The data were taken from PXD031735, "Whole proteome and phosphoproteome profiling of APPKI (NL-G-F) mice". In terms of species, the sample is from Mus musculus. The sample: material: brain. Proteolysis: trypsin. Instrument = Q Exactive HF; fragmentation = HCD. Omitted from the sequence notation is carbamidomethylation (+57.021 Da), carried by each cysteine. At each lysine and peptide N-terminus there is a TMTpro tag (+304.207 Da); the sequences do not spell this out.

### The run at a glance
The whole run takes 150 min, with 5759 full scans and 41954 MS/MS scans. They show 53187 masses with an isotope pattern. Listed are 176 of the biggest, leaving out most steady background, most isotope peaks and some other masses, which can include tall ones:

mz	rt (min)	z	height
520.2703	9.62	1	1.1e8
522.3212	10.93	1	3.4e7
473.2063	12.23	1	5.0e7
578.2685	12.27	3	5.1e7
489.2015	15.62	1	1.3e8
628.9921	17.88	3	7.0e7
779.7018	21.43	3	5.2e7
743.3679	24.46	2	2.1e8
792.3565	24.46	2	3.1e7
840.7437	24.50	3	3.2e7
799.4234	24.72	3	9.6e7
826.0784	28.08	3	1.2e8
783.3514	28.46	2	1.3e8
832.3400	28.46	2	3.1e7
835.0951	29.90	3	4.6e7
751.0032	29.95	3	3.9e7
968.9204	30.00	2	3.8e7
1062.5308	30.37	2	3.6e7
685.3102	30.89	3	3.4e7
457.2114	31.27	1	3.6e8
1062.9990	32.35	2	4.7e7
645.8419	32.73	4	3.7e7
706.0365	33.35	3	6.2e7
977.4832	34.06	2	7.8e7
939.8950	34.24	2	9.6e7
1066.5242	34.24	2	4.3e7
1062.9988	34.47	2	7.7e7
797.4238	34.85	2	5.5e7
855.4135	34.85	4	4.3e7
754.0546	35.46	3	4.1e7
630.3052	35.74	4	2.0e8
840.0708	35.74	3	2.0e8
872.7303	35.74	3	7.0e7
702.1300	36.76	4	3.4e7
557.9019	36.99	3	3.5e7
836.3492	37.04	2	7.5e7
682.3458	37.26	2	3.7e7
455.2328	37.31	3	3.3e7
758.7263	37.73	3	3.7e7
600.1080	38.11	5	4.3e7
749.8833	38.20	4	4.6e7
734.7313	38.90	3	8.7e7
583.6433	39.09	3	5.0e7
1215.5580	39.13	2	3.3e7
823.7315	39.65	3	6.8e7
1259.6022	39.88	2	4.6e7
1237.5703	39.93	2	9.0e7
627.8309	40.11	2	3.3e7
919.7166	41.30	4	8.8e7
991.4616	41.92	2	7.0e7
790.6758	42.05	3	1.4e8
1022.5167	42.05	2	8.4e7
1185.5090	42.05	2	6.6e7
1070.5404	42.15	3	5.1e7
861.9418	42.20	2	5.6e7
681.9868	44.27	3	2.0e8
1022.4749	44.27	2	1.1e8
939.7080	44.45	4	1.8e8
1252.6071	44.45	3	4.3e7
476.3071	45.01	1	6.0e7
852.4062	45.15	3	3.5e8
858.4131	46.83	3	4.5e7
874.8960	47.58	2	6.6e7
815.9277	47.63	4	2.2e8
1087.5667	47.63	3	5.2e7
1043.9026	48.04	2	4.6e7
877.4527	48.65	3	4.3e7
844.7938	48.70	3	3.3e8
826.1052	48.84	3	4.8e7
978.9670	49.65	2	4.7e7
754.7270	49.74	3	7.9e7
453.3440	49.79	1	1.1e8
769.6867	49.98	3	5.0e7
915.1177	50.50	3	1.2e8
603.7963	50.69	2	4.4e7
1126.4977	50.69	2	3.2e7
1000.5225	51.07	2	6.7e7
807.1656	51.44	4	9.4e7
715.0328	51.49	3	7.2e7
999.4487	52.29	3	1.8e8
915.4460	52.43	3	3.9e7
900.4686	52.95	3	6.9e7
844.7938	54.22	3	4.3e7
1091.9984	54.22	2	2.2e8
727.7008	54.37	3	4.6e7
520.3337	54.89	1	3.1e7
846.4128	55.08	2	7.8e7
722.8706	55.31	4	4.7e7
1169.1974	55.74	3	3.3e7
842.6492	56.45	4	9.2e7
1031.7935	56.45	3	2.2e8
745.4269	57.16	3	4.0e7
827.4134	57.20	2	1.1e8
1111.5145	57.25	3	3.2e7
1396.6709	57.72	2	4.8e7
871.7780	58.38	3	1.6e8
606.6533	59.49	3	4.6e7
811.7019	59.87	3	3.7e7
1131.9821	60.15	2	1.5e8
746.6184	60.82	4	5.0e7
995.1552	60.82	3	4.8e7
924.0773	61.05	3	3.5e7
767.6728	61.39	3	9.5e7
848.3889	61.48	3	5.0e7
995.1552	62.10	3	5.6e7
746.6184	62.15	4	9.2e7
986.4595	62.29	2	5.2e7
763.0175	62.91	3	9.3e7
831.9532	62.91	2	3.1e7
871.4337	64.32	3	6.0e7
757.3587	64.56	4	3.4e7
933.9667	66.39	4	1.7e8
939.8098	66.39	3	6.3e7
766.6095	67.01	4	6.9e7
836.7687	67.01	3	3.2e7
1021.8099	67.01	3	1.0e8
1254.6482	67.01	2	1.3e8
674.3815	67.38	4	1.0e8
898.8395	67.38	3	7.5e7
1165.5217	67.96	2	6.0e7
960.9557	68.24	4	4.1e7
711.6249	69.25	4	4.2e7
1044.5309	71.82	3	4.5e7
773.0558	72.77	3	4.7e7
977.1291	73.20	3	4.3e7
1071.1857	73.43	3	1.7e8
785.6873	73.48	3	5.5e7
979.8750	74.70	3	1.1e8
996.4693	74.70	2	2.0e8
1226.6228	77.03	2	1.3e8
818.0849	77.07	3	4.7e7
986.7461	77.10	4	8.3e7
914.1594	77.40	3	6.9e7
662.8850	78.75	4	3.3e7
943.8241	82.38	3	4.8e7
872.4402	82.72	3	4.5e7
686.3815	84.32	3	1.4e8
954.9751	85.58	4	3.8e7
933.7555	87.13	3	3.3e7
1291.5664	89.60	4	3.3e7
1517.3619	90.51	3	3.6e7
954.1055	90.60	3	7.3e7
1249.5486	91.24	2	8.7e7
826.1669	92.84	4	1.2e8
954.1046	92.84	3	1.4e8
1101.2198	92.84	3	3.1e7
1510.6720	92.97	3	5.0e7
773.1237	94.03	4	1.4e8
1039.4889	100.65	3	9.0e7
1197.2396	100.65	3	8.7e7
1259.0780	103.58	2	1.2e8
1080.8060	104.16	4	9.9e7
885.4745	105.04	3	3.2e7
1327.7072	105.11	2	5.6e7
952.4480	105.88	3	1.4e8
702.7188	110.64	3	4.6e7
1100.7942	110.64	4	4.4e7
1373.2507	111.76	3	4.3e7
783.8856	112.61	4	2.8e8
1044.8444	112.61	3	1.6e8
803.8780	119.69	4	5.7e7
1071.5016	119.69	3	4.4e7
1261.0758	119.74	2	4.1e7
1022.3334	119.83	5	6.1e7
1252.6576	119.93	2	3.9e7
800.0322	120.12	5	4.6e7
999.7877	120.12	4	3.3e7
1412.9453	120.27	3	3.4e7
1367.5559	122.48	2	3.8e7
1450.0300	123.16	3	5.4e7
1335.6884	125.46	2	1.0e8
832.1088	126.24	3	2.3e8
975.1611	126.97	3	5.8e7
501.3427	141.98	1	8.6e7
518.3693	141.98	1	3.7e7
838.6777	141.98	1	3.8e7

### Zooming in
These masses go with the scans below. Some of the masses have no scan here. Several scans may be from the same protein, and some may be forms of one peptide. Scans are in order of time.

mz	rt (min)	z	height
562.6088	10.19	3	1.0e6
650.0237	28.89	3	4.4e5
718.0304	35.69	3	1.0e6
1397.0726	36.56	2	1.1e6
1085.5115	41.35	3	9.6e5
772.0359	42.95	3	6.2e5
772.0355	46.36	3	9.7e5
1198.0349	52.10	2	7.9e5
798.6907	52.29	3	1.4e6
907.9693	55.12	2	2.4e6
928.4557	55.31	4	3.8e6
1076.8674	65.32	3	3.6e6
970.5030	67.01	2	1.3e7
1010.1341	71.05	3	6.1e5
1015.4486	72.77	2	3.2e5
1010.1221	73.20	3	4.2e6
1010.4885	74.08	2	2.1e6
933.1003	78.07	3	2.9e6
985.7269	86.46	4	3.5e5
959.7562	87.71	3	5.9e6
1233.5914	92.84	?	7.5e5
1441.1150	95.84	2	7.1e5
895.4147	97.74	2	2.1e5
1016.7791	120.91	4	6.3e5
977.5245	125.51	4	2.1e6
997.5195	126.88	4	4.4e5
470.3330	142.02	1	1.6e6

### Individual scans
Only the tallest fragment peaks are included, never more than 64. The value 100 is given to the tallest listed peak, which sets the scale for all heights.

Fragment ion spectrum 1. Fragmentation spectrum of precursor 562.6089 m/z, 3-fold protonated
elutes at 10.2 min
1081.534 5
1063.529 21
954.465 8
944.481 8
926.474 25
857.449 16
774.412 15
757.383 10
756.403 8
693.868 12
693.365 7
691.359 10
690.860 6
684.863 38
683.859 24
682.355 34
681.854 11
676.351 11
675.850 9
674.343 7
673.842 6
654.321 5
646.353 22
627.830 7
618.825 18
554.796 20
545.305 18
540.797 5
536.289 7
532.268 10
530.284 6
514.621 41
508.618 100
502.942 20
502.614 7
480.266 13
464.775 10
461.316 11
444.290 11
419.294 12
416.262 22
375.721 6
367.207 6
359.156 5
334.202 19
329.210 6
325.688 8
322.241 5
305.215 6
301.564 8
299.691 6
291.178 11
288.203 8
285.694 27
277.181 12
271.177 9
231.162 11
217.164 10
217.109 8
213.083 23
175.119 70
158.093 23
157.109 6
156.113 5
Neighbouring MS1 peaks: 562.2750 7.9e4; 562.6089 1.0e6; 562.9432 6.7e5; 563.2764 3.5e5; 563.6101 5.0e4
Peak assignments: 175.119 = y1+, 288.203 = y2+, 416.262 = y3+, 545.305 = y4+, 646.353 = y5+, 774.412 = y6+, 461.316 = b1+, 231.162 = b1++, 299.691 = b2++, 157.109 = y1-H2O+, 158.093 = y1-NH3+, 271.177 = y2-NH3+, 756.403 = y6-H2O+, 757.383 = y6-NH3+, 857.449 = y7-CH4SO+, 291.178 = b2-NH3++, 334.202 = b3-H3PO4++, 359.156 = internal QTE, 305.215 = cleaved tag
Best candidate: RHS(ph)M(ox)QTEQIR
Assignment confidence: near certain
Protein: Ankyrin repeat domain 34A (Ankrd34a, B2RW11)

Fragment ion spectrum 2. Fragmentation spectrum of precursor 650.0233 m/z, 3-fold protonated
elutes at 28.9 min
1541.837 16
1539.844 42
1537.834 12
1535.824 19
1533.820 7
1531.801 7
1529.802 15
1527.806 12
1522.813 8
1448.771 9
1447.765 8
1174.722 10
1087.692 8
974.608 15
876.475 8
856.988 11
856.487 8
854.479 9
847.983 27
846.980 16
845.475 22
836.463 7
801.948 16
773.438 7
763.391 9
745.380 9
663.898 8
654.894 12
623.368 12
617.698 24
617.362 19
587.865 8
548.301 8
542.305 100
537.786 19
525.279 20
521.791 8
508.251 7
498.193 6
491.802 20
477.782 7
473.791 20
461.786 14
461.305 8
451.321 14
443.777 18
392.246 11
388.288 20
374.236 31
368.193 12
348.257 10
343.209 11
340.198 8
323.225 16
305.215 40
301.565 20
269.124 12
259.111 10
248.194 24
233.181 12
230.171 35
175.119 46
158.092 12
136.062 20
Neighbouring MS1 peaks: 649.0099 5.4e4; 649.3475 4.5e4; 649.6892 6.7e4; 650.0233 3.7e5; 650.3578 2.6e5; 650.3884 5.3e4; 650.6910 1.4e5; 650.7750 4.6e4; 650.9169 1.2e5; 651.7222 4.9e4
Peak assignments: 175.119 = y1+, 542.305 = y5+, 974.608 = y6+, 1087.692 = y7+, 1174.722 = y8+, 587.865 = y8++, 392.246 = b1+, 158.092 = y1-NH3+, 525.279 = y5-NH3+, 548.301 = b3-H3PO4+, 763.391 = b5-H3PO4+, 876.475 = b6-H3PO4+, 654.894 = b7-H3PO4++, 617.362 = p-H3PO4+++, 269.124 = internal PGN, 368.193 = internal PGNV, 305.215 = cleaved tag, 617.698 = p-H3PO4+++ isotope
Best candidate: SS(ph)SQSIKPGNVR
Assignment confidence: toss-up
Competing matches: SSS(ph)QSIKPGNVR - long shot; S(ph)SSQSIKPGNVR - long shot
Same sequence; the site is what is uncertain.
Protein: Rho guanine nucleotide exchange factor 11 (Arhgef11, Q68FM7)

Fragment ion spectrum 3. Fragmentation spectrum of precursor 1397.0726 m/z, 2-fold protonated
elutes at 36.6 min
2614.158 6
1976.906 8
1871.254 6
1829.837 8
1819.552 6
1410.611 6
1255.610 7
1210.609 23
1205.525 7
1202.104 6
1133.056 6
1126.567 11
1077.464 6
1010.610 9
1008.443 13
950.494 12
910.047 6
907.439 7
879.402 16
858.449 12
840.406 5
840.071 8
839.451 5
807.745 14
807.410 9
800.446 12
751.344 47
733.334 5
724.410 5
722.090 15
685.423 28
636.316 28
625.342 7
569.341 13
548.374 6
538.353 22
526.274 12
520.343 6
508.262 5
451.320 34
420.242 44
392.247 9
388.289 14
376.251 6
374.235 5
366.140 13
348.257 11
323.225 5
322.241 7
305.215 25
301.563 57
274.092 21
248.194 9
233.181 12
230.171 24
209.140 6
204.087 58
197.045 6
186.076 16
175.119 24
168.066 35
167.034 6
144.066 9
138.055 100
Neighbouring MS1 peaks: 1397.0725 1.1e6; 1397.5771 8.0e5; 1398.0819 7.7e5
Peak assignments: 451.320 = y1+, 538.353 = y2+, 685.423 = y3+, 800.446 = y4+, 420.242 = b1+, 636.316 = b3+, 751.344 = b4+, 879.402 = b5+, 1008.443 = b6+, 520.343 = y2-H2O+, 1126.567 = y7-H3PO4+, 1255.610 = y8-H3PO4+, 733.334 = b4-H2O+, 1077.464 = b7-H3PO4+, 1205.525 = b8-H3PO4+, 392.247 = a1+, 305.215 = cleaved tag
Best candidate: DTDDQES(ph)QHES(ph)EQDFSK
Assignment confidence: near certain
Protein: Potassium voltage-gated channel subfamily V member 1 (Kcnv1, Q8BZN2)

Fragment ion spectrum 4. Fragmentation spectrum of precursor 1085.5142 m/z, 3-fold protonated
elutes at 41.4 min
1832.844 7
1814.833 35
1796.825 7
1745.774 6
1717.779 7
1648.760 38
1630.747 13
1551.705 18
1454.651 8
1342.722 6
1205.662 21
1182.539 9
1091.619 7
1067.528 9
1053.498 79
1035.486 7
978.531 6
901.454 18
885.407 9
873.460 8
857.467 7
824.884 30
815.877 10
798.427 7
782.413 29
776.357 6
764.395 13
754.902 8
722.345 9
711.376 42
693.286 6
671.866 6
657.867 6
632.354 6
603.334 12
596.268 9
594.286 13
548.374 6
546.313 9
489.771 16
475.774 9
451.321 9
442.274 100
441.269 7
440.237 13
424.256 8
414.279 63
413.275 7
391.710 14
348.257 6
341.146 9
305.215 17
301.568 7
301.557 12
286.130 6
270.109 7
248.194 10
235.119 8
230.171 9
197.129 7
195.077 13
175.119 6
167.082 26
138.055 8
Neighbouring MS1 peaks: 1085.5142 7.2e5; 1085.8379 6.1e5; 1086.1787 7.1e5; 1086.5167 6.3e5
Peak assignments: 175.119 = y1+, 594.286 = y6+, 722.345 = y7+, 885.407 = y8+, 1053.498 = y10+, 1182.539 = y11+, 1454.651 = y14+, 1551.705 = y15+, 776.357 = y15++, 1648.760 = y16+, 824.884 = y16++, 442.274 = b1+, 711.376 = b4+, 782.413 = b5+, 391.710 = b5++, 440.237 = b6++, 978.531 = b7+, 489.771 = b7++, 1091.619 = b8+, 546.313 = b8++, 1205.662 = b9+, 603.334 = b9++, 1342.722 = b10+, 671.866 = b10++, 1035.486 = y10-H2O+, 1630.747 = y16-H2O+, 815.877 = y16-H2O++, 1717.779 = y17-H3PO4+, 1814.833 = y18-H3PO4+, 764.395 = b5-H2O+, 754.902 = b12-H3PO4++, 414.279 = a1+, 197.129 = internal PV, 235.119 = internal HP, 270.109 = internal PGD, 341.146 = internal PGDA, 424.256 = internal PVLN, 596.268 = internal PPGSQE, 305.215 = cleaved tag
Best candidate: HPGDAPVLNHPS(ph)PPGSQEPAYQGSTSSR
Assignment confidence: near certain
Protein: Rho guanine nucleotide exchange factor 11 (Arhgef11, Q68FM7)

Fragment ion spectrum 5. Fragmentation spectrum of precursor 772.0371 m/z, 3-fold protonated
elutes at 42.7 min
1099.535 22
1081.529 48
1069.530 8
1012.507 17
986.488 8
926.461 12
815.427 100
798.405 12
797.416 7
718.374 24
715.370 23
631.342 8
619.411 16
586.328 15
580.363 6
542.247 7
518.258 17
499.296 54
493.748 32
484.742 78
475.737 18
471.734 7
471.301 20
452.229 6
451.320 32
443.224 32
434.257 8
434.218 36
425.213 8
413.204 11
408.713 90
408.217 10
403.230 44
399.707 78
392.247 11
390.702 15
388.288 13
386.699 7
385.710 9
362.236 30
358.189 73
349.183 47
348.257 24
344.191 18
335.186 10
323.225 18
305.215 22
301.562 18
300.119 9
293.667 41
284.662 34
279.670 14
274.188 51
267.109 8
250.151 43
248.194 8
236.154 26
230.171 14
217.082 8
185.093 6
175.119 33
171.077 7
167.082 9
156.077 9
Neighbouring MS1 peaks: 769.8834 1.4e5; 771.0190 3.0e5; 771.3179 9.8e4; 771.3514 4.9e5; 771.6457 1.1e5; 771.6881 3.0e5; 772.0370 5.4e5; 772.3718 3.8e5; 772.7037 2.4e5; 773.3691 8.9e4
Peak assignments: 175.119 = y1+, 274.188 = y2+, 403.230 = y3+, 518.258 = y4+, 631.342 = y5+, 718.374 = y6+, 815.427 = y7+, 408.217 = y7++, 362.236 = b1+, 499.296 = b2+, 250.151 = b2++, 586.328 = b3+, 293.667 = b3++, 715.370 = b4+, 358.189 = b4++, 408.713 = b5++, 452.229 = b6++, 797.416 = y7-H2O+, 926.461 = y8-NH3+, 1012.507 = y9-H3PO4+, 1099.535 = y10-H3PO4+, 284.662 = b3-H2O++, 349.183 = b4-H2O++, 798.405 = b5-H2O+, 399.707 = b5-H2O++, 443.224 = b6-H2O++, 986.488 = b7-H2O+, 493.748 = b7-H2O++, 471.301 = a2+, 167.082 = internal PS-H2O, 185.093 = internal PS, 217.082 = internal SE, 413.204 = internal PSID, 542.247 = internal PSIDE, 305.215 = cleaved tag
Best candidate: GHSETSTLSS(ph)QPSIDEVR
Assignment confidence: toss-up
Competing matches: GHSET(ph)STLSSQPSIDEVR - long shot; GHSETS(ph)TLSSQPSIDEVR - long shot; GHSETSTLS(ph)SQPSIDEVR - long shot
Same sequence; the site is what is uncertain.
Protein: RIKEN cDNA D430041D05 gene (D430041D05Rik, A0A2R8VKG2)

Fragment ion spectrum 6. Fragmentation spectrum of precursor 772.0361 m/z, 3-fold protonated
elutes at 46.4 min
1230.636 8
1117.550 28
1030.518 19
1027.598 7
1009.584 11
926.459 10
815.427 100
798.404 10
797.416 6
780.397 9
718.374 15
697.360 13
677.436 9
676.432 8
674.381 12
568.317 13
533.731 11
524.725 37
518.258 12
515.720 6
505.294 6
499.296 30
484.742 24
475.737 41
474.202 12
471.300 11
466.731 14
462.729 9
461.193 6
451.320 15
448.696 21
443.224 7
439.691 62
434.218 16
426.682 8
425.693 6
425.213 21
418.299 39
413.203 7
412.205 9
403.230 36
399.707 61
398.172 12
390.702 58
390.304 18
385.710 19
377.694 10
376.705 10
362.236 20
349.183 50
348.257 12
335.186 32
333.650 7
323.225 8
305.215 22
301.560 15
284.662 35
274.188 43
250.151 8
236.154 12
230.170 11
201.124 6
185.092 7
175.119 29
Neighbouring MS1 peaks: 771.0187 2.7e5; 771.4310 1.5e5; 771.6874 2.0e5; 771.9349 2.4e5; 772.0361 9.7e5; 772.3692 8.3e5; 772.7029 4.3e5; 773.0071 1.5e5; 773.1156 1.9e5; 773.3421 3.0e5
Peak assignments: 175.119 = y1+, 274.188 = y2+, 403.230 = y3+, 518.258 = y4+, 718.374 = y6+, 815.427 = y7+, 1030.518 = y9+, 1117.550 = y10+, 1230.636 = y11+, 362.236 = b1+, 499.296 = b2+, 250.151 = b2++, 333.650 = b3++, 398.172 = b4++, 448.696 = b5++, 797.416 = y7-H2O+, 926.459 = y8-NH3+, 568.317 = b3-H3PO4+, 284.662 = b3-H3PO4++, 697.360 = b4-H3PO4+, 349.183 = b4-H3PO4++, 798.404 = b5-H3PO4+, 399.707 = b5-H3PO4++, 439.691 = b5-H2O++, 443.224 = b6-H3PO4++, 533.731 = b7-H2O++, 471.300 = a2+, 185.092 = internal PS, 201.124 = internal LS, 413.203 = internal PSID, 305.215 = cleaved tag
Best candidate: GHS(ph)ETSTLSSQPSIDEVR
Assignment confidence: near certain
Protein: RIKEN cDNA D430041D05 gene (D430041D05Rik, A0A2R8VKG2)

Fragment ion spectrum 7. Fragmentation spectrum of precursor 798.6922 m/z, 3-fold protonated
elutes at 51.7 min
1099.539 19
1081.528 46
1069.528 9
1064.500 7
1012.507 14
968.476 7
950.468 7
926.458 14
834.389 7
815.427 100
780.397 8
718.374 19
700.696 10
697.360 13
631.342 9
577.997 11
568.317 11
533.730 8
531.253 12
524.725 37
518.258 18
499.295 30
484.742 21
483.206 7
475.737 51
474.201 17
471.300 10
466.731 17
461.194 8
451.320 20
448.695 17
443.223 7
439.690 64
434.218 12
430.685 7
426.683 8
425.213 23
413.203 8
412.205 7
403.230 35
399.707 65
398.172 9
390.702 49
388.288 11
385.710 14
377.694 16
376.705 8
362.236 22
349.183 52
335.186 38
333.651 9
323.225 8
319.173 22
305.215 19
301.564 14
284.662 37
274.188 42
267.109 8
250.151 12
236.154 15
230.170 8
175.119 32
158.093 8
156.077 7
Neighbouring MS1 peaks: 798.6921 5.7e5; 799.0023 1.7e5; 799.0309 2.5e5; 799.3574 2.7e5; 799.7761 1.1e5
Against scan 6, this peptide measures about 79.97 Da heavier. Recurring here: that scan's b4++, b5++, y1+, y2+, y3+, y4+, y6+ and y7+.
Peak assignments: 175.119 = y1+, 274.188 = y2+, 403.230 = y3+, 518.258 = y4+, 631.342 = y5+, 718.374 = y6+, 815.427 = y7+, 362.236 = b1+, 499.295 = b2+, 250.151 = b2++, 333.651 = b3++, 398.172 = b4++, 448.695 = b5++, 158.093 = y1-NH3+, 926.458 = y8-NH3+, 1012.507 = y9-H3PO4+, 1099.539 = y10-H3PO4+, 568.317 = b3-H3PO4+, 284.662 = b3-H3PO4++, 697.360 = b4-H3PO4+, 349.183 = b4-H3PO4++, 399.707 = b5-H3PO4++, 439.690 = b5-H2O++, 443.223 = b6-H3PO4++, 483.206 = b6-H2O++, 533.730 = b7-H2O++, 471.300 = a2+, 413.203 = internal PSID, 305.215 = cleaved tag
Best candidate: GHS(ph)ETSTLSS(ph)QPSIDEVR
Assignment confidence: likely
Competing matches: GHS(ph)ETSTLS(ph)SQPSIDEVR - long shot
Same sequence; the site is what is uncertain.
Protein: RIKEN cDNA D430041D05 gene (D430041D05Rik, A0A2R8VKG2)

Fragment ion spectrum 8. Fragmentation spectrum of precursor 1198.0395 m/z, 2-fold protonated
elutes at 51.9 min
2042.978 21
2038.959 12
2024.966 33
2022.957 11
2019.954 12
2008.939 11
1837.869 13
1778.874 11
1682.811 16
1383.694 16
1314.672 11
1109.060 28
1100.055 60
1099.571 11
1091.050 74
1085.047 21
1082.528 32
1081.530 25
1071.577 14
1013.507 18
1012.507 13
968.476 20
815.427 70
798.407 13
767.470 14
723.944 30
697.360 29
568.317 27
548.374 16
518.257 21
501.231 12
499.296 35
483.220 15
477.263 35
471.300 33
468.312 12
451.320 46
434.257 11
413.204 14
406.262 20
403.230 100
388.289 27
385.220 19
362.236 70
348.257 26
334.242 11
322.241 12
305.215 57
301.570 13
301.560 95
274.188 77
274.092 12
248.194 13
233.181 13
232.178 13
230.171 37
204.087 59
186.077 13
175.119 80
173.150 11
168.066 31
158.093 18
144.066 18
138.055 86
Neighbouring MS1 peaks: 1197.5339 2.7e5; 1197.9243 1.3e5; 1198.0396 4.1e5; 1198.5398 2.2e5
Peak assignments: 175.119 = y1+, 274.188 = y2+, 403.230 = y3+, 518.257 = y4+, 815.427 = y7+, 362.236 = b1+, 499.296 = b2+, 158.093 = y1-NH3+, 385.220 = y3-H2O+, 501.231 = y4-NH3+, 1012.507 = y9-H3PO4+, 568.317 = b3-H3PO4+, 697.360 = b4-H3PO4+, 798.407 = b5-H3PO4+, 1099.571 = b8-H3PO4+, 334.242 = a1+, 471.300 = a2+, 413.204 = internal PSID, 305.215 = cleaved tag, 1013.507 = y9-H3PO4+ isotope
Best candidate: GHS(ph)ETSTLSS(ph)QPSIDEVR as its M+1 isotope
Assignment confidence: toss-up
Competing matches: GHSET(ph)STLSS(ph)QPSIDEVR as its M+1 isotope - long shot; GHSETSTLS(ph)S(ph)QPSIDEVR as its M+1 isotope - long shot; GHSETS(ph)TLSS(ph)QPSIDEVR as its M+1 isotope - long shot
Same sequence; the site is what is uncertain.
Protein: RIKEN cDNA D430041D05 gene (D430041D05Rik, A0A2R8VKG2), if the peptide is right

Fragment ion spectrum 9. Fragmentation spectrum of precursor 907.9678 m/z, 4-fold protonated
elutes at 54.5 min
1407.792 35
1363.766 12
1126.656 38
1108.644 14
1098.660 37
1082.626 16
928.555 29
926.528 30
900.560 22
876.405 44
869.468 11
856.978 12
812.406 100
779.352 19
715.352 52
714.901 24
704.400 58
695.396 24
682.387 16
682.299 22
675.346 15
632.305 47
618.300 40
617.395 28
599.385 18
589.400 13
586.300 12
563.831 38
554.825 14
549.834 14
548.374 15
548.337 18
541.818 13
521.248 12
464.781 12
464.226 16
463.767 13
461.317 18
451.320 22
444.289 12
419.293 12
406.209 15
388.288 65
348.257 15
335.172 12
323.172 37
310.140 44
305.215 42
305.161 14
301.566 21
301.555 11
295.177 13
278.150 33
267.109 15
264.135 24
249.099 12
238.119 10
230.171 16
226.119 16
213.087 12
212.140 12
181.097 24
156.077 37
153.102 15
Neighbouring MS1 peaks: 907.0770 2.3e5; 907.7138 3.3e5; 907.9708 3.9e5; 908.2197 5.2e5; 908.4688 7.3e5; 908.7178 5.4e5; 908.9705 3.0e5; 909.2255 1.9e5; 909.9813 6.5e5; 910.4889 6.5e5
Peak assignments: 156.077 = y1+, 682.299 = y6+, 779.352 = y7+, 876.405 = y8+, 461.317 = b1+, 928.555 = b6+, 464.781 = b6++, 1126.656 = b8+, 563.831 = b8++, 267.109 = y2-NH3+, 464.226 = y4-CH4SO+, 521.248 = y5-CH4SO+, 618.300 = y6-CH4SO+, 715.352 = y7-CH4SO+, 812.406 = y8-CH4SO+, 1108.644 = b8-H2O+, 554.825 = b8-H2O++, 1407.792 = b11-H3PO4+, 704.400 = b11-H3PO4++, 900.560 = a6+, 1098.660 = a8+, 310.140 = internal PPD, 323.172 = internal PPQ, 599.385 = internal PSK-H2O, 617.395 = internal PSK, 632.305 = internal PPQPPD, 926.528 = internal PPDPSK, 305.215 = cleaved tag
Best candidate: RPTTPAPTPTT(ph)PPQPPDPSKPPPGPM(ox)QH
Assignment confidence: likely
Competing matches: RPTTPAPTPT(ph)TPPQPPDPSKPPPGPM(ox)QH - long shot
Same sequence; the site is what is uncertain.
Protein: E3 ubiquitin-protein ligase PPP1R11 (Ppp1r11, A5A4Y9)

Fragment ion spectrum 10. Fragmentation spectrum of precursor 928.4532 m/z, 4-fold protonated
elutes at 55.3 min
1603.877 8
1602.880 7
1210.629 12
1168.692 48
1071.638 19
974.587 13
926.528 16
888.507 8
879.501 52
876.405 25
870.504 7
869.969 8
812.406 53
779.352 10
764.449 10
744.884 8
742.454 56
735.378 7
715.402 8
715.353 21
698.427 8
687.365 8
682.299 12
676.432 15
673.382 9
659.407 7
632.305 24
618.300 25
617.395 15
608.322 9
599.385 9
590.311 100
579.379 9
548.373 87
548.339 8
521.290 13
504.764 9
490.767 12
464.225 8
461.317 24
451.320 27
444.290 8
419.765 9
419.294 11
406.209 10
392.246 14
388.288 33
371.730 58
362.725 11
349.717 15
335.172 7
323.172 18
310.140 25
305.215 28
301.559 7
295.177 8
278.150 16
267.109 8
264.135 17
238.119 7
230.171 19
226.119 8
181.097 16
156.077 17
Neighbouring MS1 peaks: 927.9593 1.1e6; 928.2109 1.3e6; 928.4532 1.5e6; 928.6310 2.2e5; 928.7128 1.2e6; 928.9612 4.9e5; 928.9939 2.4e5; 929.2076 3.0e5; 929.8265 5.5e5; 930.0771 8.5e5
Peak assignments: 156.077 = y1+, 682.299 = y6+, 779.352 = y7+, 876.405 = y8+, 461.317 = b1+, 504.764 = b6++, 267.109 = y2-NH3+, 464.225 = y4-CH4SO+, 618.300 = y6-CH4SO+, 715.353 = y7-CH4SO+, 812.406 = y8-CH4SO+, 742.454 = b4-H3PO4+, 371.730 = b4-H3PO4++, 305.215 = cleaved tag
Best candidate: RPTT(ph)PAPT(ph)PTTPPQPPDPSKPPPGPM(ox)QH as its M+2 isotope
Assignment confidence: long shot
Competing matches: RPTT(ph)PAPT(ph)PTTPPQ(deam)PPDPSKPPPGPM(ox)QH as its M+1 isotope - long shot; RPTT(ph)PAPTPTT(ph)PPQPPDPSKPPPGPM(ox)QH as its M+2 isotope - long shot; RPTT(ph)PAPTPTTPPQPPDPS(ph)KPPPGPM(ox)QH as its M+2 isotope - long shot
Protein: E3 ubiquitin-protein ligase PPP1R11 (Ppp1r11, A5A4Y9), if the peptide is right

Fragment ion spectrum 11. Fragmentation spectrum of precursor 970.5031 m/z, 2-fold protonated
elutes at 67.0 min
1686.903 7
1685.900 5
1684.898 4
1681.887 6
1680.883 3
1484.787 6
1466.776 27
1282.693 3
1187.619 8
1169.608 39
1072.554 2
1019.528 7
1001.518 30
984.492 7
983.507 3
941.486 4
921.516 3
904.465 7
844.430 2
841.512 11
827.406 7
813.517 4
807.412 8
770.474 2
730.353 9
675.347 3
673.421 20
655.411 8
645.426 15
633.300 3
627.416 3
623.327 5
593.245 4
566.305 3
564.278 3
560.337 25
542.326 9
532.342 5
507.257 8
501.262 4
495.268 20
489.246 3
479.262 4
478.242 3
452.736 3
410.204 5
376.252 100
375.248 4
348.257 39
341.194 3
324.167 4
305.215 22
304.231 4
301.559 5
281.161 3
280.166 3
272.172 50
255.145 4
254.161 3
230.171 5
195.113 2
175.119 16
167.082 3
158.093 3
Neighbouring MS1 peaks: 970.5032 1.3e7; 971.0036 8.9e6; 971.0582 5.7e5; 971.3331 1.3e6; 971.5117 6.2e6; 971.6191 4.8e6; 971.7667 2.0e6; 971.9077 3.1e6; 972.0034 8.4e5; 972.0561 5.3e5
Peak assignments: 175.119 = y1+, 272.172 = y2+, 593.245 = y5+, 376.252 = b1+, 560.337 = b3+, 673.421 = b4+, 770.474 = b5+, 841.512 = b6+, 158.093 = y1-NH3+, 254.161 = y2-H2O+, 255.145 = y2-NH3+, 341.194 = y3-H3PO4+, 495.268 = y5-H3PO4+, 566.305 = y6-H3PO4+, 623.327 = y7-H3PO4+, 807.412 = y9-H3PO4+, 904.465 = y10-H3PO4+, 452.736 = y10-H3PO4++, 1001.518 = y11-H3PO4+, 501.262 = y11-H3PO4++, 1072.554 = y12-H3PO4+, 1169.608 = y13-H3PO4+, 1282.693 = y14-H3PO4+, 1466.776 = y16-H3PO4+, 542.326 = b3-H2O+, 655.411 = b4-H2O+, 348.257 = a1+, 532.342 = a3+, 645.426 = a4+, 813.517 = a6+, 921.516 = p-H3PO4++, 195.113 = internal PP, 410.204 = internal PPSGA, 507.257 = internal PPPSGA, 305.215 = cleaved tag
Best candidate: APSLPAPPPSGAPGS(ph)PR
Assignment confidence: near certain
Protein: Ankyrin repeat domain 34A (Ankrd34a, B2RW11)

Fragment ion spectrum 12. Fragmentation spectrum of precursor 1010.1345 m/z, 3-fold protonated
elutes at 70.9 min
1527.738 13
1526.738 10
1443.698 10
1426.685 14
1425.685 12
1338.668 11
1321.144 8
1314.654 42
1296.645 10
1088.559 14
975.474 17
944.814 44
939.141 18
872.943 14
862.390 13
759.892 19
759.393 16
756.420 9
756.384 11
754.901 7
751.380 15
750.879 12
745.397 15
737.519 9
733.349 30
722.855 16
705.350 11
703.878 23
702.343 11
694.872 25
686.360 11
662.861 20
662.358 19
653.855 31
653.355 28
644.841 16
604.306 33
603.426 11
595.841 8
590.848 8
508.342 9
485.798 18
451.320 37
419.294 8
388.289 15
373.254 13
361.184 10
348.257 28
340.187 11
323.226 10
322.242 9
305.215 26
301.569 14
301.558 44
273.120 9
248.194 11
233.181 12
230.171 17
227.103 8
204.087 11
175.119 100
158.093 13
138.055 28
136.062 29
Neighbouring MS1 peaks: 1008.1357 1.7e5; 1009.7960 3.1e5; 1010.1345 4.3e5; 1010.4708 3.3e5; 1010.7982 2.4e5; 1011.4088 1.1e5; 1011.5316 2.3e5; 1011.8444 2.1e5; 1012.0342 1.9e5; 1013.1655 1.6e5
Peak assignments: 175.119 = y1+, 604.306 = y5+, 733.349 = y6+, 862.390 = y7+, 975.474 = y8+, 1088.559 = y9+, 1314.654 = y11+, 1443.698 = y12+, 702.343 = b9++, 158.093 = y1-NH3+, 273.120 = y2-NH3+, 1296.645 = y11-H2O+, 1425.685 = y12-H2O+, 1526.738 = y13-H3PO4+, 485.798 = b6-H3PO4++, 595.841 = b8-H3PO4++, 653.355 = b9-H3PO4++, 603.426 = a3+, 340.187 = internal PEI, 305.215 = cleaved tag, 653.855 = b9-H3PO4++ isotope, 1426.685 = y12-H2O+ isotope, 1527.738 = y13-H3PO4+ isotope
Best candidate: RGIRNS(ph)GYDT(ph)EPEIIEETNVDR as its M+1 isotope
Assignment confidence: near certain
Protein: RIKEN cDNA D430041D05 gene (D430041D05Rik, A0A2R8VKG2)

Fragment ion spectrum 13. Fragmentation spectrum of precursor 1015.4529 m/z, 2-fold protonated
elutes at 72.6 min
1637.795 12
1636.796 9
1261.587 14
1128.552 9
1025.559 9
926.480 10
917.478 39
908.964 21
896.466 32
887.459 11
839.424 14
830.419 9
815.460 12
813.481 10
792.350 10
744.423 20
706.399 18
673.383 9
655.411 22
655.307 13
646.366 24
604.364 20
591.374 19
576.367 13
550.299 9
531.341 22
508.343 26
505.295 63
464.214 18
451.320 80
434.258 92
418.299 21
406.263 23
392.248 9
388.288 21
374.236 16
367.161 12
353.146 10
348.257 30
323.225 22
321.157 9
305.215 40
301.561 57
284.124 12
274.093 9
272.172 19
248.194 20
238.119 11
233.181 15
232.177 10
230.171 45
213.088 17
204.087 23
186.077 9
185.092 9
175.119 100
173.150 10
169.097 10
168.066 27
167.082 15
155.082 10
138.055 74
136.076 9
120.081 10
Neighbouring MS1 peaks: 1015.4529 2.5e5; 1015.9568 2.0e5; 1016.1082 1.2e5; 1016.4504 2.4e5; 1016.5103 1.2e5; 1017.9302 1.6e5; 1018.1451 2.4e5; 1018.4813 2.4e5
Peak assignments: 175.119 = y1+, 591.374 = y4+, 706.399 = y5+, 434.258 = b1+, 505.295 = b2+, 604.364 = b3+, 673.383 = b4-H3PO4+, 744.423 = b5-H3PO4+, 815.460 = b6-H3PO4+, 406.263 = a1+, 576.367 = a3+, 120.081 = immonium F, 305.215 = cleaved tag
Best candidate: EAVS(ph)AAS(ph)EDDIFRR
Assignment confidence: near certain
Protein: Voltage-dependent L-type calcium channel subunit alpha-1C (Cacna1c, Q01815)

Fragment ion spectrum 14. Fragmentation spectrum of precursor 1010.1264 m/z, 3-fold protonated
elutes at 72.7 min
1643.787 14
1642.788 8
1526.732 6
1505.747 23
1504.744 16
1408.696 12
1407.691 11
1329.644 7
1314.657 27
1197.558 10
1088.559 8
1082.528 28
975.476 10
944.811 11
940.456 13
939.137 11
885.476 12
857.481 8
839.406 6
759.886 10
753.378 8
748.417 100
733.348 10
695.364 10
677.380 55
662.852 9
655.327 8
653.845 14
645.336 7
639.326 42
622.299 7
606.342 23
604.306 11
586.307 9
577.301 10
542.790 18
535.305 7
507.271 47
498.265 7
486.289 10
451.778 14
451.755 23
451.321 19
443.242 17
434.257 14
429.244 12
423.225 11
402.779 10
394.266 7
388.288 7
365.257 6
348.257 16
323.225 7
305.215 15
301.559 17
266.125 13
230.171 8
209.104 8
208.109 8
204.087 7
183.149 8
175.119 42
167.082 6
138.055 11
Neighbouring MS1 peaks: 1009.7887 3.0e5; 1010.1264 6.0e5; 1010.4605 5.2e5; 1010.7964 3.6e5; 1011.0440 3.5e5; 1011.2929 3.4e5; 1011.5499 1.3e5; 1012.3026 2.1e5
Peak assignments: 175.119 = y1+, 604.306 = y5+, 733.348 = y6+, 975.476 = y8+, 1088.559 = y9+, 1314.657 = y11+, 394.266 = b4++, 451.778 = b5++, 1526.732 = y13-H2O+, 486.289 = b6-H3PO4++, 305.215 = cleaved tag
Best candidate: RGIRN(deam)S(ph)GY(ph)DTEPEIIEETNVDR
Assignment confidence: very likely
Protein: RIKEN cDNA D430041D05 gene (D430041D05Rik, A0A2R8VKG2)

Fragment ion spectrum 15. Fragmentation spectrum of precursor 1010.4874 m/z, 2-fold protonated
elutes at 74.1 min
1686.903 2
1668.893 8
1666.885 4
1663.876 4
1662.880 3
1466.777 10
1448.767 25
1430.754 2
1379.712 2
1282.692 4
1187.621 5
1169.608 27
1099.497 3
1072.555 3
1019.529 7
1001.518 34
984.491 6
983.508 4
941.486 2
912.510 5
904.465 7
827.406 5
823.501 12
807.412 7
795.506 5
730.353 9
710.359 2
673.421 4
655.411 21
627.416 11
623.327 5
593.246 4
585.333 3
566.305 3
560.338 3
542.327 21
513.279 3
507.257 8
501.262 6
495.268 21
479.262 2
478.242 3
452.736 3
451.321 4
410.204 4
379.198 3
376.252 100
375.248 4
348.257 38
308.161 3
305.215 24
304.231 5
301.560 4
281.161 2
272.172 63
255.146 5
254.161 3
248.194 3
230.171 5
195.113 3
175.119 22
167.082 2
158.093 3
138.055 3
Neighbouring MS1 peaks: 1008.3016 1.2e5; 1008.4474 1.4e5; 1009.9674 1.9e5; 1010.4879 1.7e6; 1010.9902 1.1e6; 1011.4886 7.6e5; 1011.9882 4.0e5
Against scan 11, the neutral mass is about 79.97 Da heavier. The peaks in common include that scan's b1+, y1+, y2+ and y5+.
Peak assignments: 175.119 = y1+, 272.172 = y2+, 593.246 = y5+, 1099.497 = y11+, 376.252 = b1+, 158.093 = y1-NH3+, 254.161 = y2-H2O+, 255.146 = y2-NH3+, 495.268 = y5-H3PO4+, 566.305 = y6-H3PO4+, 623.327 = y7-H3PO4+, 710.359 = y8-H3PO4+, 807.412 = y9-H3PO4+, 904.465 = y10-H3PO4+, 452.736 = y10-H3PO4++, 1001.518 = y11-H3PO4+, 501.262 = y11-H3PO4++, 1072.555 = y12-H3PO4+, 1169.608 = y13-H3PO4+, 1282.692 = y14-H3PO4+, 542.327 = b3-H3PO4+, 655.411 = b4-H3PO4+, 823.501 = b6-H3PO4+, 348.257 = a1+, 195.113 = internal PP, 379.198 = internal PPPS, 410.204 = internal PPSGA, 507.257 = internal PPPSGA, 305.215 = cleaved tag
Best candidate: APS(ph)LPAPPPSGAPGS(ph)PR
Assignment confidence: near certain
Protein: Ankyrin repeat domain 34A (Ankrd34a, B2RW11)

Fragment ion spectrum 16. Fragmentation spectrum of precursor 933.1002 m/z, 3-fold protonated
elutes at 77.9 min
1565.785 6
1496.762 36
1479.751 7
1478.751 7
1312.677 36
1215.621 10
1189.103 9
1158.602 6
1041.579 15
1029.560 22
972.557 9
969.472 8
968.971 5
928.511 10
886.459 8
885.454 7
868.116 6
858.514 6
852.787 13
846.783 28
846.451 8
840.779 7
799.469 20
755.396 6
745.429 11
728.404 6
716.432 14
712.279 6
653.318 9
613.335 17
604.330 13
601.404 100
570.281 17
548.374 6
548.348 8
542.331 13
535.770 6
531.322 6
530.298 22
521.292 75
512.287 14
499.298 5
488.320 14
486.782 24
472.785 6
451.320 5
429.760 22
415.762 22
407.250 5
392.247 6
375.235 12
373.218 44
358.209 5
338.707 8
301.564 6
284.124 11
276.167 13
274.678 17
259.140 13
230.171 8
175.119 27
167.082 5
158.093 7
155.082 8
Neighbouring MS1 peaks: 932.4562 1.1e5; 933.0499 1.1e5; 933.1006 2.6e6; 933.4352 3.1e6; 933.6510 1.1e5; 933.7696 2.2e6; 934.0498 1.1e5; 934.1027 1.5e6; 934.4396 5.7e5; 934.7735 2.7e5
Peak assignments: 175.119 = y1+, 276.167 = y2+, 375.235 = y3+, 488.320 = y4+, 601.404 = y5+, 716.432 = y6+, 392.247 = b1+, 548.348 = b2+, 274.678 = b2++, 338.707 = b3++, 535.770 = b6++, 158.093 = y1-NH3+, 259.140 = y2-NH3+, 358.209 = y3-NH3+, 799.469 = y7-CH4SO+, 928.511 = y8-CH4SO+, 1029.560 = y9-CH4SO+, 1158.602 = y10-CH4SO+, 1215.621 = y11-CH4SO+, 1312.677 = y12-CH4SO+, 1496.762 = y14-CH4SO+, 531.322 = b2-NH3+, 745.429 = b4-H3PO4+, 373.218 = b4-H3PO4++, 858.514 = b5-H3PO4+, 429.760 = b5-H3PO4++, 972.557 = b6-H3PO4+, 486.782 = b6-H3PO4++, 570.281 = b7-H3PO4++, 155.082 = internal PG, 284.124 = internal PGE
Best candidate: SRQS(ph)LNS(ph)PSPGETEM(ox)DLLVTR
Assignment confidence: toss-up
Competing matches: SRQS(ph)LNSPS(ph)PGETEM(ox)DLLVTR - long shot; SRQS(ph)LNSPSPGET(ph)EM(ox)DLLVTR - long shot
Same sequence; the site is what is uncertain.
Protein: RIKEN cDNA D430041D05 gene (D430041D05Rik, A0A2R8VKG2)

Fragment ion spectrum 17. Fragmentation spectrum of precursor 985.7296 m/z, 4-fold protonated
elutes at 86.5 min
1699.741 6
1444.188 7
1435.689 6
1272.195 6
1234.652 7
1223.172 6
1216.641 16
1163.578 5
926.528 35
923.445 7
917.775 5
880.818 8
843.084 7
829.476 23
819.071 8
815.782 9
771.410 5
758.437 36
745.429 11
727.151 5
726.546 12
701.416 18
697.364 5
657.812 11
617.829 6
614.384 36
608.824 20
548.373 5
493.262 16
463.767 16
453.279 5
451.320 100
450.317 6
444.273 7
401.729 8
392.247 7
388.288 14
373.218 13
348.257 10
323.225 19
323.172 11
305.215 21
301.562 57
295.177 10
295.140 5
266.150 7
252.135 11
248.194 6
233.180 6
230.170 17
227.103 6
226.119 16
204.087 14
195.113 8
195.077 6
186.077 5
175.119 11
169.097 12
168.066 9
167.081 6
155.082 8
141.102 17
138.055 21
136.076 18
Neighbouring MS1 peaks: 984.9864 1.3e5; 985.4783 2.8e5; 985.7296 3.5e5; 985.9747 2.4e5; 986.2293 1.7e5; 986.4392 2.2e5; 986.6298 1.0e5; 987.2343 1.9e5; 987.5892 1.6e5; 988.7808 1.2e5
Peak assignments: 451.320 = y1+, 614.384 = y2+, 701.416 = y3+, 758.437 = y4+, 829.476 = y5+, 926.528 = y6+, 463.767 = y6++, 657.812 = b8++, 745.429 = b4-H3PO4+, 373.218 = b4-H3PO4++, 401.729 = b5-H3PO4++, 1216.641 = b8-H3PO4+, 608.824 = b8-H3PO4++, 141.102 = internal PA-CO, 169.097 = internal PA, 226.119 = internal PAG, 227.103 = internal PE, 136.076 = immonium Y, 305.215 = cleaved tag
Best candidate: T(ph)RNSGIWDSPELDRNPAEEASSSEPAGSYK as its M+1 isotope
Assignment confidence: toss-up
Competing matches: TRNS(ph)GIWDSPELDRNPAEEASSSEPAGSYK as its M+1 isotope - toss-up
Same sequence; the site is what is uncertain.
Protein: Rho guanine nucleotide exchange factor 11 (Arhgef11, Q68FM7)

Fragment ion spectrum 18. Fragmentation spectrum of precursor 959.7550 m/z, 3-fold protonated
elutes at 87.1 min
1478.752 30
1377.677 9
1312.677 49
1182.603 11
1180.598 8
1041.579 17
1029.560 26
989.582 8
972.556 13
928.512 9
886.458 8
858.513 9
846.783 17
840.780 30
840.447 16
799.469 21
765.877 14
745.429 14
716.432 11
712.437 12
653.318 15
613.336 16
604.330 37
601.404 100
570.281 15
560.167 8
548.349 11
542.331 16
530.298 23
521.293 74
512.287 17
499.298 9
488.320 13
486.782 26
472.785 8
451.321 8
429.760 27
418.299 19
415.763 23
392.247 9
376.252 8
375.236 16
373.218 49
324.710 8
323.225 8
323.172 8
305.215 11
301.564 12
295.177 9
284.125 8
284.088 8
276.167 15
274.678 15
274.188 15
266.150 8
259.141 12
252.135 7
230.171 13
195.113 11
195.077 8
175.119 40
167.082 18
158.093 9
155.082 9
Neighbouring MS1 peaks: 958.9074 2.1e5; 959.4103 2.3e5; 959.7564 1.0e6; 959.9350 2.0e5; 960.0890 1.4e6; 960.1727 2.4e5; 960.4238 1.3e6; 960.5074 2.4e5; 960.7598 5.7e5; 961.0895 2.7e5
Peak assignments: 175.119 = y1+, 276.167 = y2+, 375.236 = y3+, 488.320 = y4+, 601.404 = y5+, 716.432 = y6+, 392.247 = b1+, 548.349 = b2+, 274.678 = b2++, 158.093 = y1-NH3+, 259.141 = y2-NH3+, 799.469 = y7-CH4SO+, 928.512 = y8-CH4SO+, 1029.560 = y9-CH4SO+, 1312.677 = y12-CH4SO+, 745.429 = b4-H3PO4+, 373.218 = b4-H3PO4++, 858.513 = b5-H3PO4+, 429.760 = b5-H3PO4++, 972.556 = b6-H3PO4+, 486.782 = b6-H3PO4++, 570.281 = b7-H3PO4++, 284.125 = internal PGE, 305.215 = cleaved tag
Best candidate: SRQS(ph)LNS(ph)PS(ph)PGETEM(ox)DLLVTR
Assignment confidence: toss-up
Competing matches: SRQS(ph)LNS(ph)PSPGET(ph)EM(ox)DLLVTR - long shot; SRQS(ph)LNSPS(ph)PGET(ph)EM(ox)DLLVTR - long shot
Same sequence; the site is what is uncertain.
Protein: RIKEN cDNA D430041D05 gene (D430041D05Rik, A0A2R8VKG2)

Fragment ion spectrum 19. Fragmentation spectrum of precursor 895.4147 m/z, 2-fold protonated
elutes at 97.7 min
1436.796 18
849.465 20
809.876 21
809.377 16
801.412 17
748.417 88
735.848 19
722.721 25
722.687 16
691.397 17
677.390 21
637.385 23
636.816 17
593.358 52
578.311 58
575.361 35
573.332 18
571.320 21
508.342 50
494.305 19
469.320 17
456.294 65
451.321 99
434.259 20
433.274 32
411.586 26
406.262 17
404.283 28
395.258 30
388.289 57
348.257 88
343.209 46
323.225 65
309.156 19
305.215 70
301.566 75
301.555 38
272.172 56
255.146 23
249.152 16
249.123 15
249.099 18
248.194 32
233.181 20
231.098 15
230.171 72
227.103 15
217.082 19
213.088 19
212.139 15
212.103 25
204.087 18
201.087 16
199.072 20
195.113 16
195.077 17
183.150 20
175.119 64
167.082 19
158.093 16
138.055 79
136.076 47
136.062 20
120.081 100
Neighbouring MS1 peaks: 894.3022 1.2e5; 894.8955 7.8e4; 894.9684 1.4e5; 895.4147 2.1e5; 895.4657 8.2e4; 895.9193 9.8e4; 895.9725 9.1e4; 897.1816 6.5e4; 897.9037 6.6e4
Peak assignments: 451.321 = y1+, 508.342 = y2+, 637.385 = y3+, 691.397 = b4+, 748.417 = b5+, 305.215 = cleaved tag
Best candidate: SVEAGGS(ph)T(ph)EGK
Assignment confidence: toss-up
Protein: Solute carrier family 23 member 2 (Slc23a2, Q9EPR4), if the peptide is right

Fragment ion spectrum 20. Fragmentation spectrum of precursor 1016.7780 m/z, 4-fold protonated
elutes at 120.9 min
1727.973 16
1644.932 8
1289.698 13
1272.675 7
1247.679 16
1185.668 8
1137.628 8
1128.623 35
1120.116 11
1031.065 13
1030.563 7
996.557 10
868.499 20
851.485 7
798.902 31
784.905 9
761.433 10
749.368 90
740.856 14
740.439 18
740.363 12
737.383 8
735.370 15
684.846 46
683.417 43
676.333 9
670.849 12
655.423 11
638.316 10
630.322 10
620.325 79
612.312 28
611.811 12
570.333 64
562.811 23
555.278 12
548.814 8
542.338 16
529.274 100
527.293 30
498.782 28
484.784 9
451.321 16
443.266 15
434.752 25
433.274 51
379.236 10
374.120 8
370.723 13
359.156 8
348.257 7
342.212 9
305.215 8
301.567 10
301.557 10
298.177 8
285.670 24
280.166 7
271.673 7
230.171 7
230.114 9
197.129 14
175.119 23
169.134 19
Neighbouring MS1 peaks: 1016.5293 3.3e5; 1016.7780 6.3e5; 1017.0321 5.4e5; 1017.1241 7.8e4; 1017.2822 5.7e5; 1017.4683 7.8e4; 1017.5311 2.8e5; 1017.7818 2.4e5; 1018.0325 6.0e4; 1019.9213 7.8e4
Peak assignments: 175.119 = y1+, 529.274 = y4+, 433.274 = b1+, 570.333 = b2+, 285.670 = b2++, 683.417 = b3+, 342.212 = b3++, 740.439 = b4+, 370.723 = b4++, 868.499 = b5+, 434.752 = b5++, 996.557 = b6+, 498.782 = b6++, 527.293 = b7++, 562.811 = b8++, 620.325 = b9++, 684.846 = b10++, 749.368 = b11++, 798.902 = b12++, 612.312 = y5-H3PO4+, 1289.698 = y11-H3PO4+, 1030.563 = y18-H3PO4++, 1128.623 = y20-H3PO4++, 611.811 = b9-NH3++, 676.333 = b10-NH3++, 740.363 = b11-H2O++, 740.856 = b11-NH3++, 542.338 = a2+, 655.423 = a3+, 169.134 = internal PV-CO, 197.129 = internal PV, 230.114 = internal TQ, 280.166 = internal PVT-H2O, 298.177 = internal PVT, 359.156 = internal TQE, 374.120 = internal DEE, 555.278 = internal PVTQE, 305.215 = cleaved tag, 1031.065 = y18-H3PO4++ isotope
Best candidate: QHLGQQGADEEVIPVTQETVVLPIPVRDT(ph)PQER as its M+1 isotope
Assignment confidence: very likely
Competing matches: QHLGQQGADEEVIPVTQET(ph)VVLPIPVRDTPQER as its M+1 isotope - long shot
Same sequence; the site is what is uncertain.
Protein: RIKEN cDNA D430041D05 gene (D430041D05Rik, A0A2R8VKG2)

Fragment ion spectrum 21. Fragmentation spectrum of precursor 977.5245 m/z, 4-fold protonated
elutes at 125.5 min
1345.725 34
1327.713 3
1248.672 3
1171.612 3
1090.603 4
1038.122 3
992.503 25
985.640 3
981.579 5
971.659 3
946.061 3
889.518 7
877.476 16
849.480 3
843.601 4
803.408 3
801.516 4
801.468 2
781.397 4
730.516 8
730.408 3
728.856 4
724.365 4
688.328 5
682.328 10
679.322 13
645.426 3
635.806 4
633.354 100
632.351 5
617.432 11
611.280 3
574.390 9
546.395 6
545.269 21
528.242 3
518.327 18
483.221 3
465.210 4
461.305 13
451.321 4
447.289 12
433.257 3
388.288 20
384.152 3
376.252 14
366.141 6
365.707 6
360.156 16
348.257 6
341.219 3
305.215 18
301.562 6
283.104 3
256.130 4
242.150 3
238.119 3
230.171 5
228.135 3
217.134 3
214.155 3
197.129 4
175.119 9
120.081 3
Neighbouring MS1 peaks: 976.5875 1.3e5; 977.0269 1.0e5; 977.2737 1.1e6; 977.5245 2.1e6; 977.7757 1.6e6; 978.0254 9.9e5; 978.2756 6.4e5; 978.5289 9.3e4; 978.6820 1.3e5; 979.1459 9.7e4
Peak assignments: 175.119 = y1+, 545.269 = y5+, 682.328 = y6+, 781.397 = y7+, 1090.603 = y10+, 1248.672 = y12+, 1345.725 = y13+, 889.518 = y14++, 946.061 = y15++, 981.579 = y16++, 1038.122 = y17++, 376.252 = b1+, 447.289 = b2+, 518.327 = b3+, 633.354 = b4+, 730.408 = b5+, 877.476 = b6+, 992.503 = b7+, 360.156 = y3-NH3+, 528.242 = y5-NH3+, 1327.713 = y13-H2O+, 348.257 = a1+, 849.480 = a6+, 197.129 = internal PV, 214.155 = internal QL-CO, 228.135 = internal VQ, 238.119 = internal PSA-H2O, 242.150 = internal QL, 256.130 = internal PSA, 341.219 = internal VQL, 433.257 = internal PVVH, 546.395 = internal IK, 617.432 = internal AIK, 730.516 = internal IAIK, 120.081 = immonium F, 305.215 = cleaved tag
Best candidate: AAADPFDTS(ph)SGSVQLIAIKPSALPVVHPASDR as its M+1 isotope
Assignment confidence: long shot
Competing matches: AAADPFDTSS(ph)GSVQLIAIKPSALPVVHPASDR as its M+1 isotope - long shot; AAADPFDTSSGS(ph)VQLIAIKPSALPVVHPASDR as its M+1 isotope - long shot; AAADPFDT(ph)SSGSVQLIAIKPSALPVVHPASDR as its M+1 isotope - long shot
Same sequence; the site is what is uncertain.
Protein: RIKEN cDNA D430041D05 gene (D430041D05Rik, A0A2R8VKG2)

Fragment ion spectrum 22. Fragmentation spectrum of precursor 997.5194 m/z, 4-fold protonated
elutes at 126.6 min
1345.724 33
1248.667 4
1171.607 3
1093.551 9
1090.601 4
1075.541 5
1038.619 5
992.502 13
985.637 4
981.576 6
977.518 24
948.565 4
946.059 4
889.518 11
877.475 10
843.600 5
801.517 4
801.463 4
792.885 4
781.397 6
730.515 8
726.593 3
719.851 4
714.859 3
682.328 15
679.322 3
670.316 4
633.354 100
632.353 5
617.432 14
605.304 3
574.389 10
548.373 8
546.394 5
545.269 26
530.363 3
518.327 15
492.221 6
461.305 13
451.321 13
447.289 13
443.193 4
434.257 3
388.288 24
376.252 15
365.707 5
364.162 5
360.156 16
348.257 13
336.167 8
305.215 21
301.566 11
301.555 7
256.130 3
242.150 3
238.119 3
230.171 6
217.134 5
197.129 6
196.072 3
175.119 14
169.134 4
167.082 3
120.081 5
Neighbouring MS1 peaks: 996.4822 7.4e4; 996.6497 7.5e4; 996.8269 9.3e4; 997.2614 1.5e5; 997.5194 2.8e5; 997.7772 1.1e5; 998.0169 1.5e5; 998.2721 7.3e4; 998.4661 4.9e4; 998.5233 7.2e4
Peak assignments: 175.119 = y1+, 545.269 = y5+, 682.328 = y6+, 781.397 = y7+, 977.518 = y9+, 1090.601 = y10+, 1248.667 = y12+, 1345.724 = y13+, 889.518 = y14++, 946.059 = y15++, 981.576 = y16++, 376.252 = b1+, 447.289 = b2+, 518.327 = b3+, 633.354 = b4+, 877.475 = b6+, 992.502 = b7+, 1093.551 = b8+, 360.156 = y3-NH3+, 1075.541 = b8-H2O+, 348.257 = a1+, 169.134 = internal PV-CO, 197.129 = internal PV, 238.119 = internal PSA-H2O, 242.150 = internal QL, 256.130 = internal PSA, 530.363 = internal KP, 546.394 = internal IK, 617.432 = internal AIK, 730.515 = internal IAIK, 120.081 = immonium F, 305.215 = cleaved tag
Best candidate: AAADPFDTSS(ph)GS(ph)VQLIAIKPSALPVVHPASDR as its M+1 isotope
Assignment confidence: long shot
Competing matches: AAADPFDTS(ph)S(ph)GSVQLIAIKPSALPVVHPASDR as its M+1 isotope - long shot; AAADPFDTS(ph)SGS(ph)VQLIAIKPSALPVVHPASDR as its M+1 isotope - long shot
Same sequence; the site is what is uncertain.
Protein: RIKEN cDNA D430041D05 gene (D430041D05Rik, A0A2R8VKG2)

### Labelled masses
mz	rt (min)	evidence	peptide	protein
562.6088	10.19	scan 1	RHS(ph)M(ox)QTEQIR	Ankrd34a
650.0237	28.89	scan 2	SS(ph)SQSIKPGNVR (site uncertain)	Arhgef11
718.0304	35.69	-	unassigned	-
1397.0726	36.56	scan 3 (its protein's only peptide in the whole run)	DTDDQES(ph)QHES(ph)EQDFSK	Kcnv1 (rests on one peptide)
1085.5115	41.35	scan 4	HPGDAPVLNHPS(ph)PPGSQEPAYQGSTSSR	Arhgef11
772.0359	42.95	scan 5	GHSETSTLSS(ph)QPSIDEVR (site uncertain)	RIKEN cDNA D430041D05 gene (A0A2R8VKG2)
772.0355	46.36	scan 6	GHS(ph)ETSTLSSQPSIDEVR	RIKEN cDNA D430041D05 gene (A0A2R8VKG2)
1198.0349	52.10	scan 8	GHS(ph)ETSTLSS(ph)QPSIDEVR as its M+1 isotope (uncertain)	RIKEN cDNA D430041D05 gene (A0A2R8VKG2), if the peptide is right
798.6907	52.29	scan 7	GHS(ph)ETSTLSS(ph)QPSIDEVR (site uncertain)	RIKEN cDNA D430041D05 gene (A0A2R8VKG2)
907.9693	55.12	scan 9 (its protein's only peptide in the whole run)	RPTTPAPTPTT(ph)PPQPPDPSKPPPGPM(ox)QH (site uncertain)	Ppp1r11 (rests on one peptide)
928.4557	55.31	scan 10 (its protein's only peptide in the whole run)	RPTT(ph)PAPT(ph)PTTPPQPPDPSKPPPGPM(ox)QH as its M+2 isotope (only a guess)	Ppp1r11, if the peptide is right (rests on one peptide)
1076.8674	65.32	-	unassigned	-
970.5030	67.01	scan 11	APSLPAPPPSGAPGS(ph)PR	Ankrd34a
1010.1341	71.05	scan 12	RGIRNS(ph)GYDT(ph)EPEIIEETNVDR as its M+1 isotope	RIKEN cDNA D430041D05 gene (A0A2R8VKG2)
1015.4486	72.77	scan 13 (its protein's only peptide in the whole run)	EAVS(ph)AAS(ph)EDDIFRR	Cacna1c (rests on one peptide)
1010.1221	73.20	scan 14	RGIRN(deam)S(ph)GY(ph)DTEPEIIEETNVDR	RIKEN cDNA D430041D05 gene (A0A2R8VKG2)
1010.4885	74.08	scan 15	APS(ph)LPAPPPSGAPGS(ph)PR	Ankrd34a
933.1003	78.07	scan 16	SRQS(ph)LNS(ph)PSPGETEM(ox)DLLVTR (site uncertain)	RIKEN cDNA D430041D05 gene (A0A2R8VKG2)
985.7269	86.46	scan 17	T(ph)RNSGIWDSPELDRNPAEEASSSEPAGSYK as its M+1 isotope (site uncertain)	Arhgef11
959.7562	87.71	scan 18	SRQS(ph)LNS(ph)PS(ph)PGETEM(ox)DLLVTR (site uncertain)	RIKEN cDNA D430041D05 gene (A0A2R8VKG2)
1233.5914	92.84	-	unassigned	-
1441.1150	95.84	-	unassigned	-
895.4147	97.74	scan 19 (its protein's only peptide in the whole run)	SVEAGGS(ph)T(ph)EGK (only a guess)	Slc23a2, if the peptide is right (rests on one peptide)
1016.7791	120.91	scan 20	QHLGQQGADEEVIPVTQETVVLPIPVRDT(ph)PQER as its M+1 isotope (site uncertain)	RIKEN cDNA D430041D05 gene (A0A2R8VKG2)
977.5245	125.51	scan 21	AAADPFDTS(ph)SGSVQLIAIKPSALPVVHPASDR as its M+1 isotope (site uncertain)	RIKEN cDNA D430041D05 gene (A0A2R8VKG2)
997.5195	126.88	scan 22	AAADPFDTSS(ph)GS(ph)VQLIAIKPSALPVVHPASDR as its M+1 isotope (site uncertain)	RIKEN cDNA D430041D05 gene (A0A2R8VKG2)
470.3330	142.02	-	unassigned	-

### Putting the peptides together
- Scans 1, 11 and 15: 2 peptides of Ankyrin repeat domain 34A (Ankrd34a, B2RW11). These scans cover residues 446-462 and 470-479 of its 495 residues.
- Scans 2, 4 and 17: 3 peptides of Rho guanine nucleotide exchange factor 11 (Arhgef11, Q68FM7). These scans cover residues 585-596, 1114-1141 and 1318-1347 of its 1552 residues.
- Scans 5, 6, 7, 12, 14, 16, 18, 20, 21 and 22: 5 peptides of RIKEN cDNA D430041D05 gene (D430041D05Rik, A0A2R8VKG2). These scans cover residues 1486-1518, 1599-1630, 1723-1743, 1748-1769 and 1784-1801 of its 2099 residues. Scan 8 may belong here too.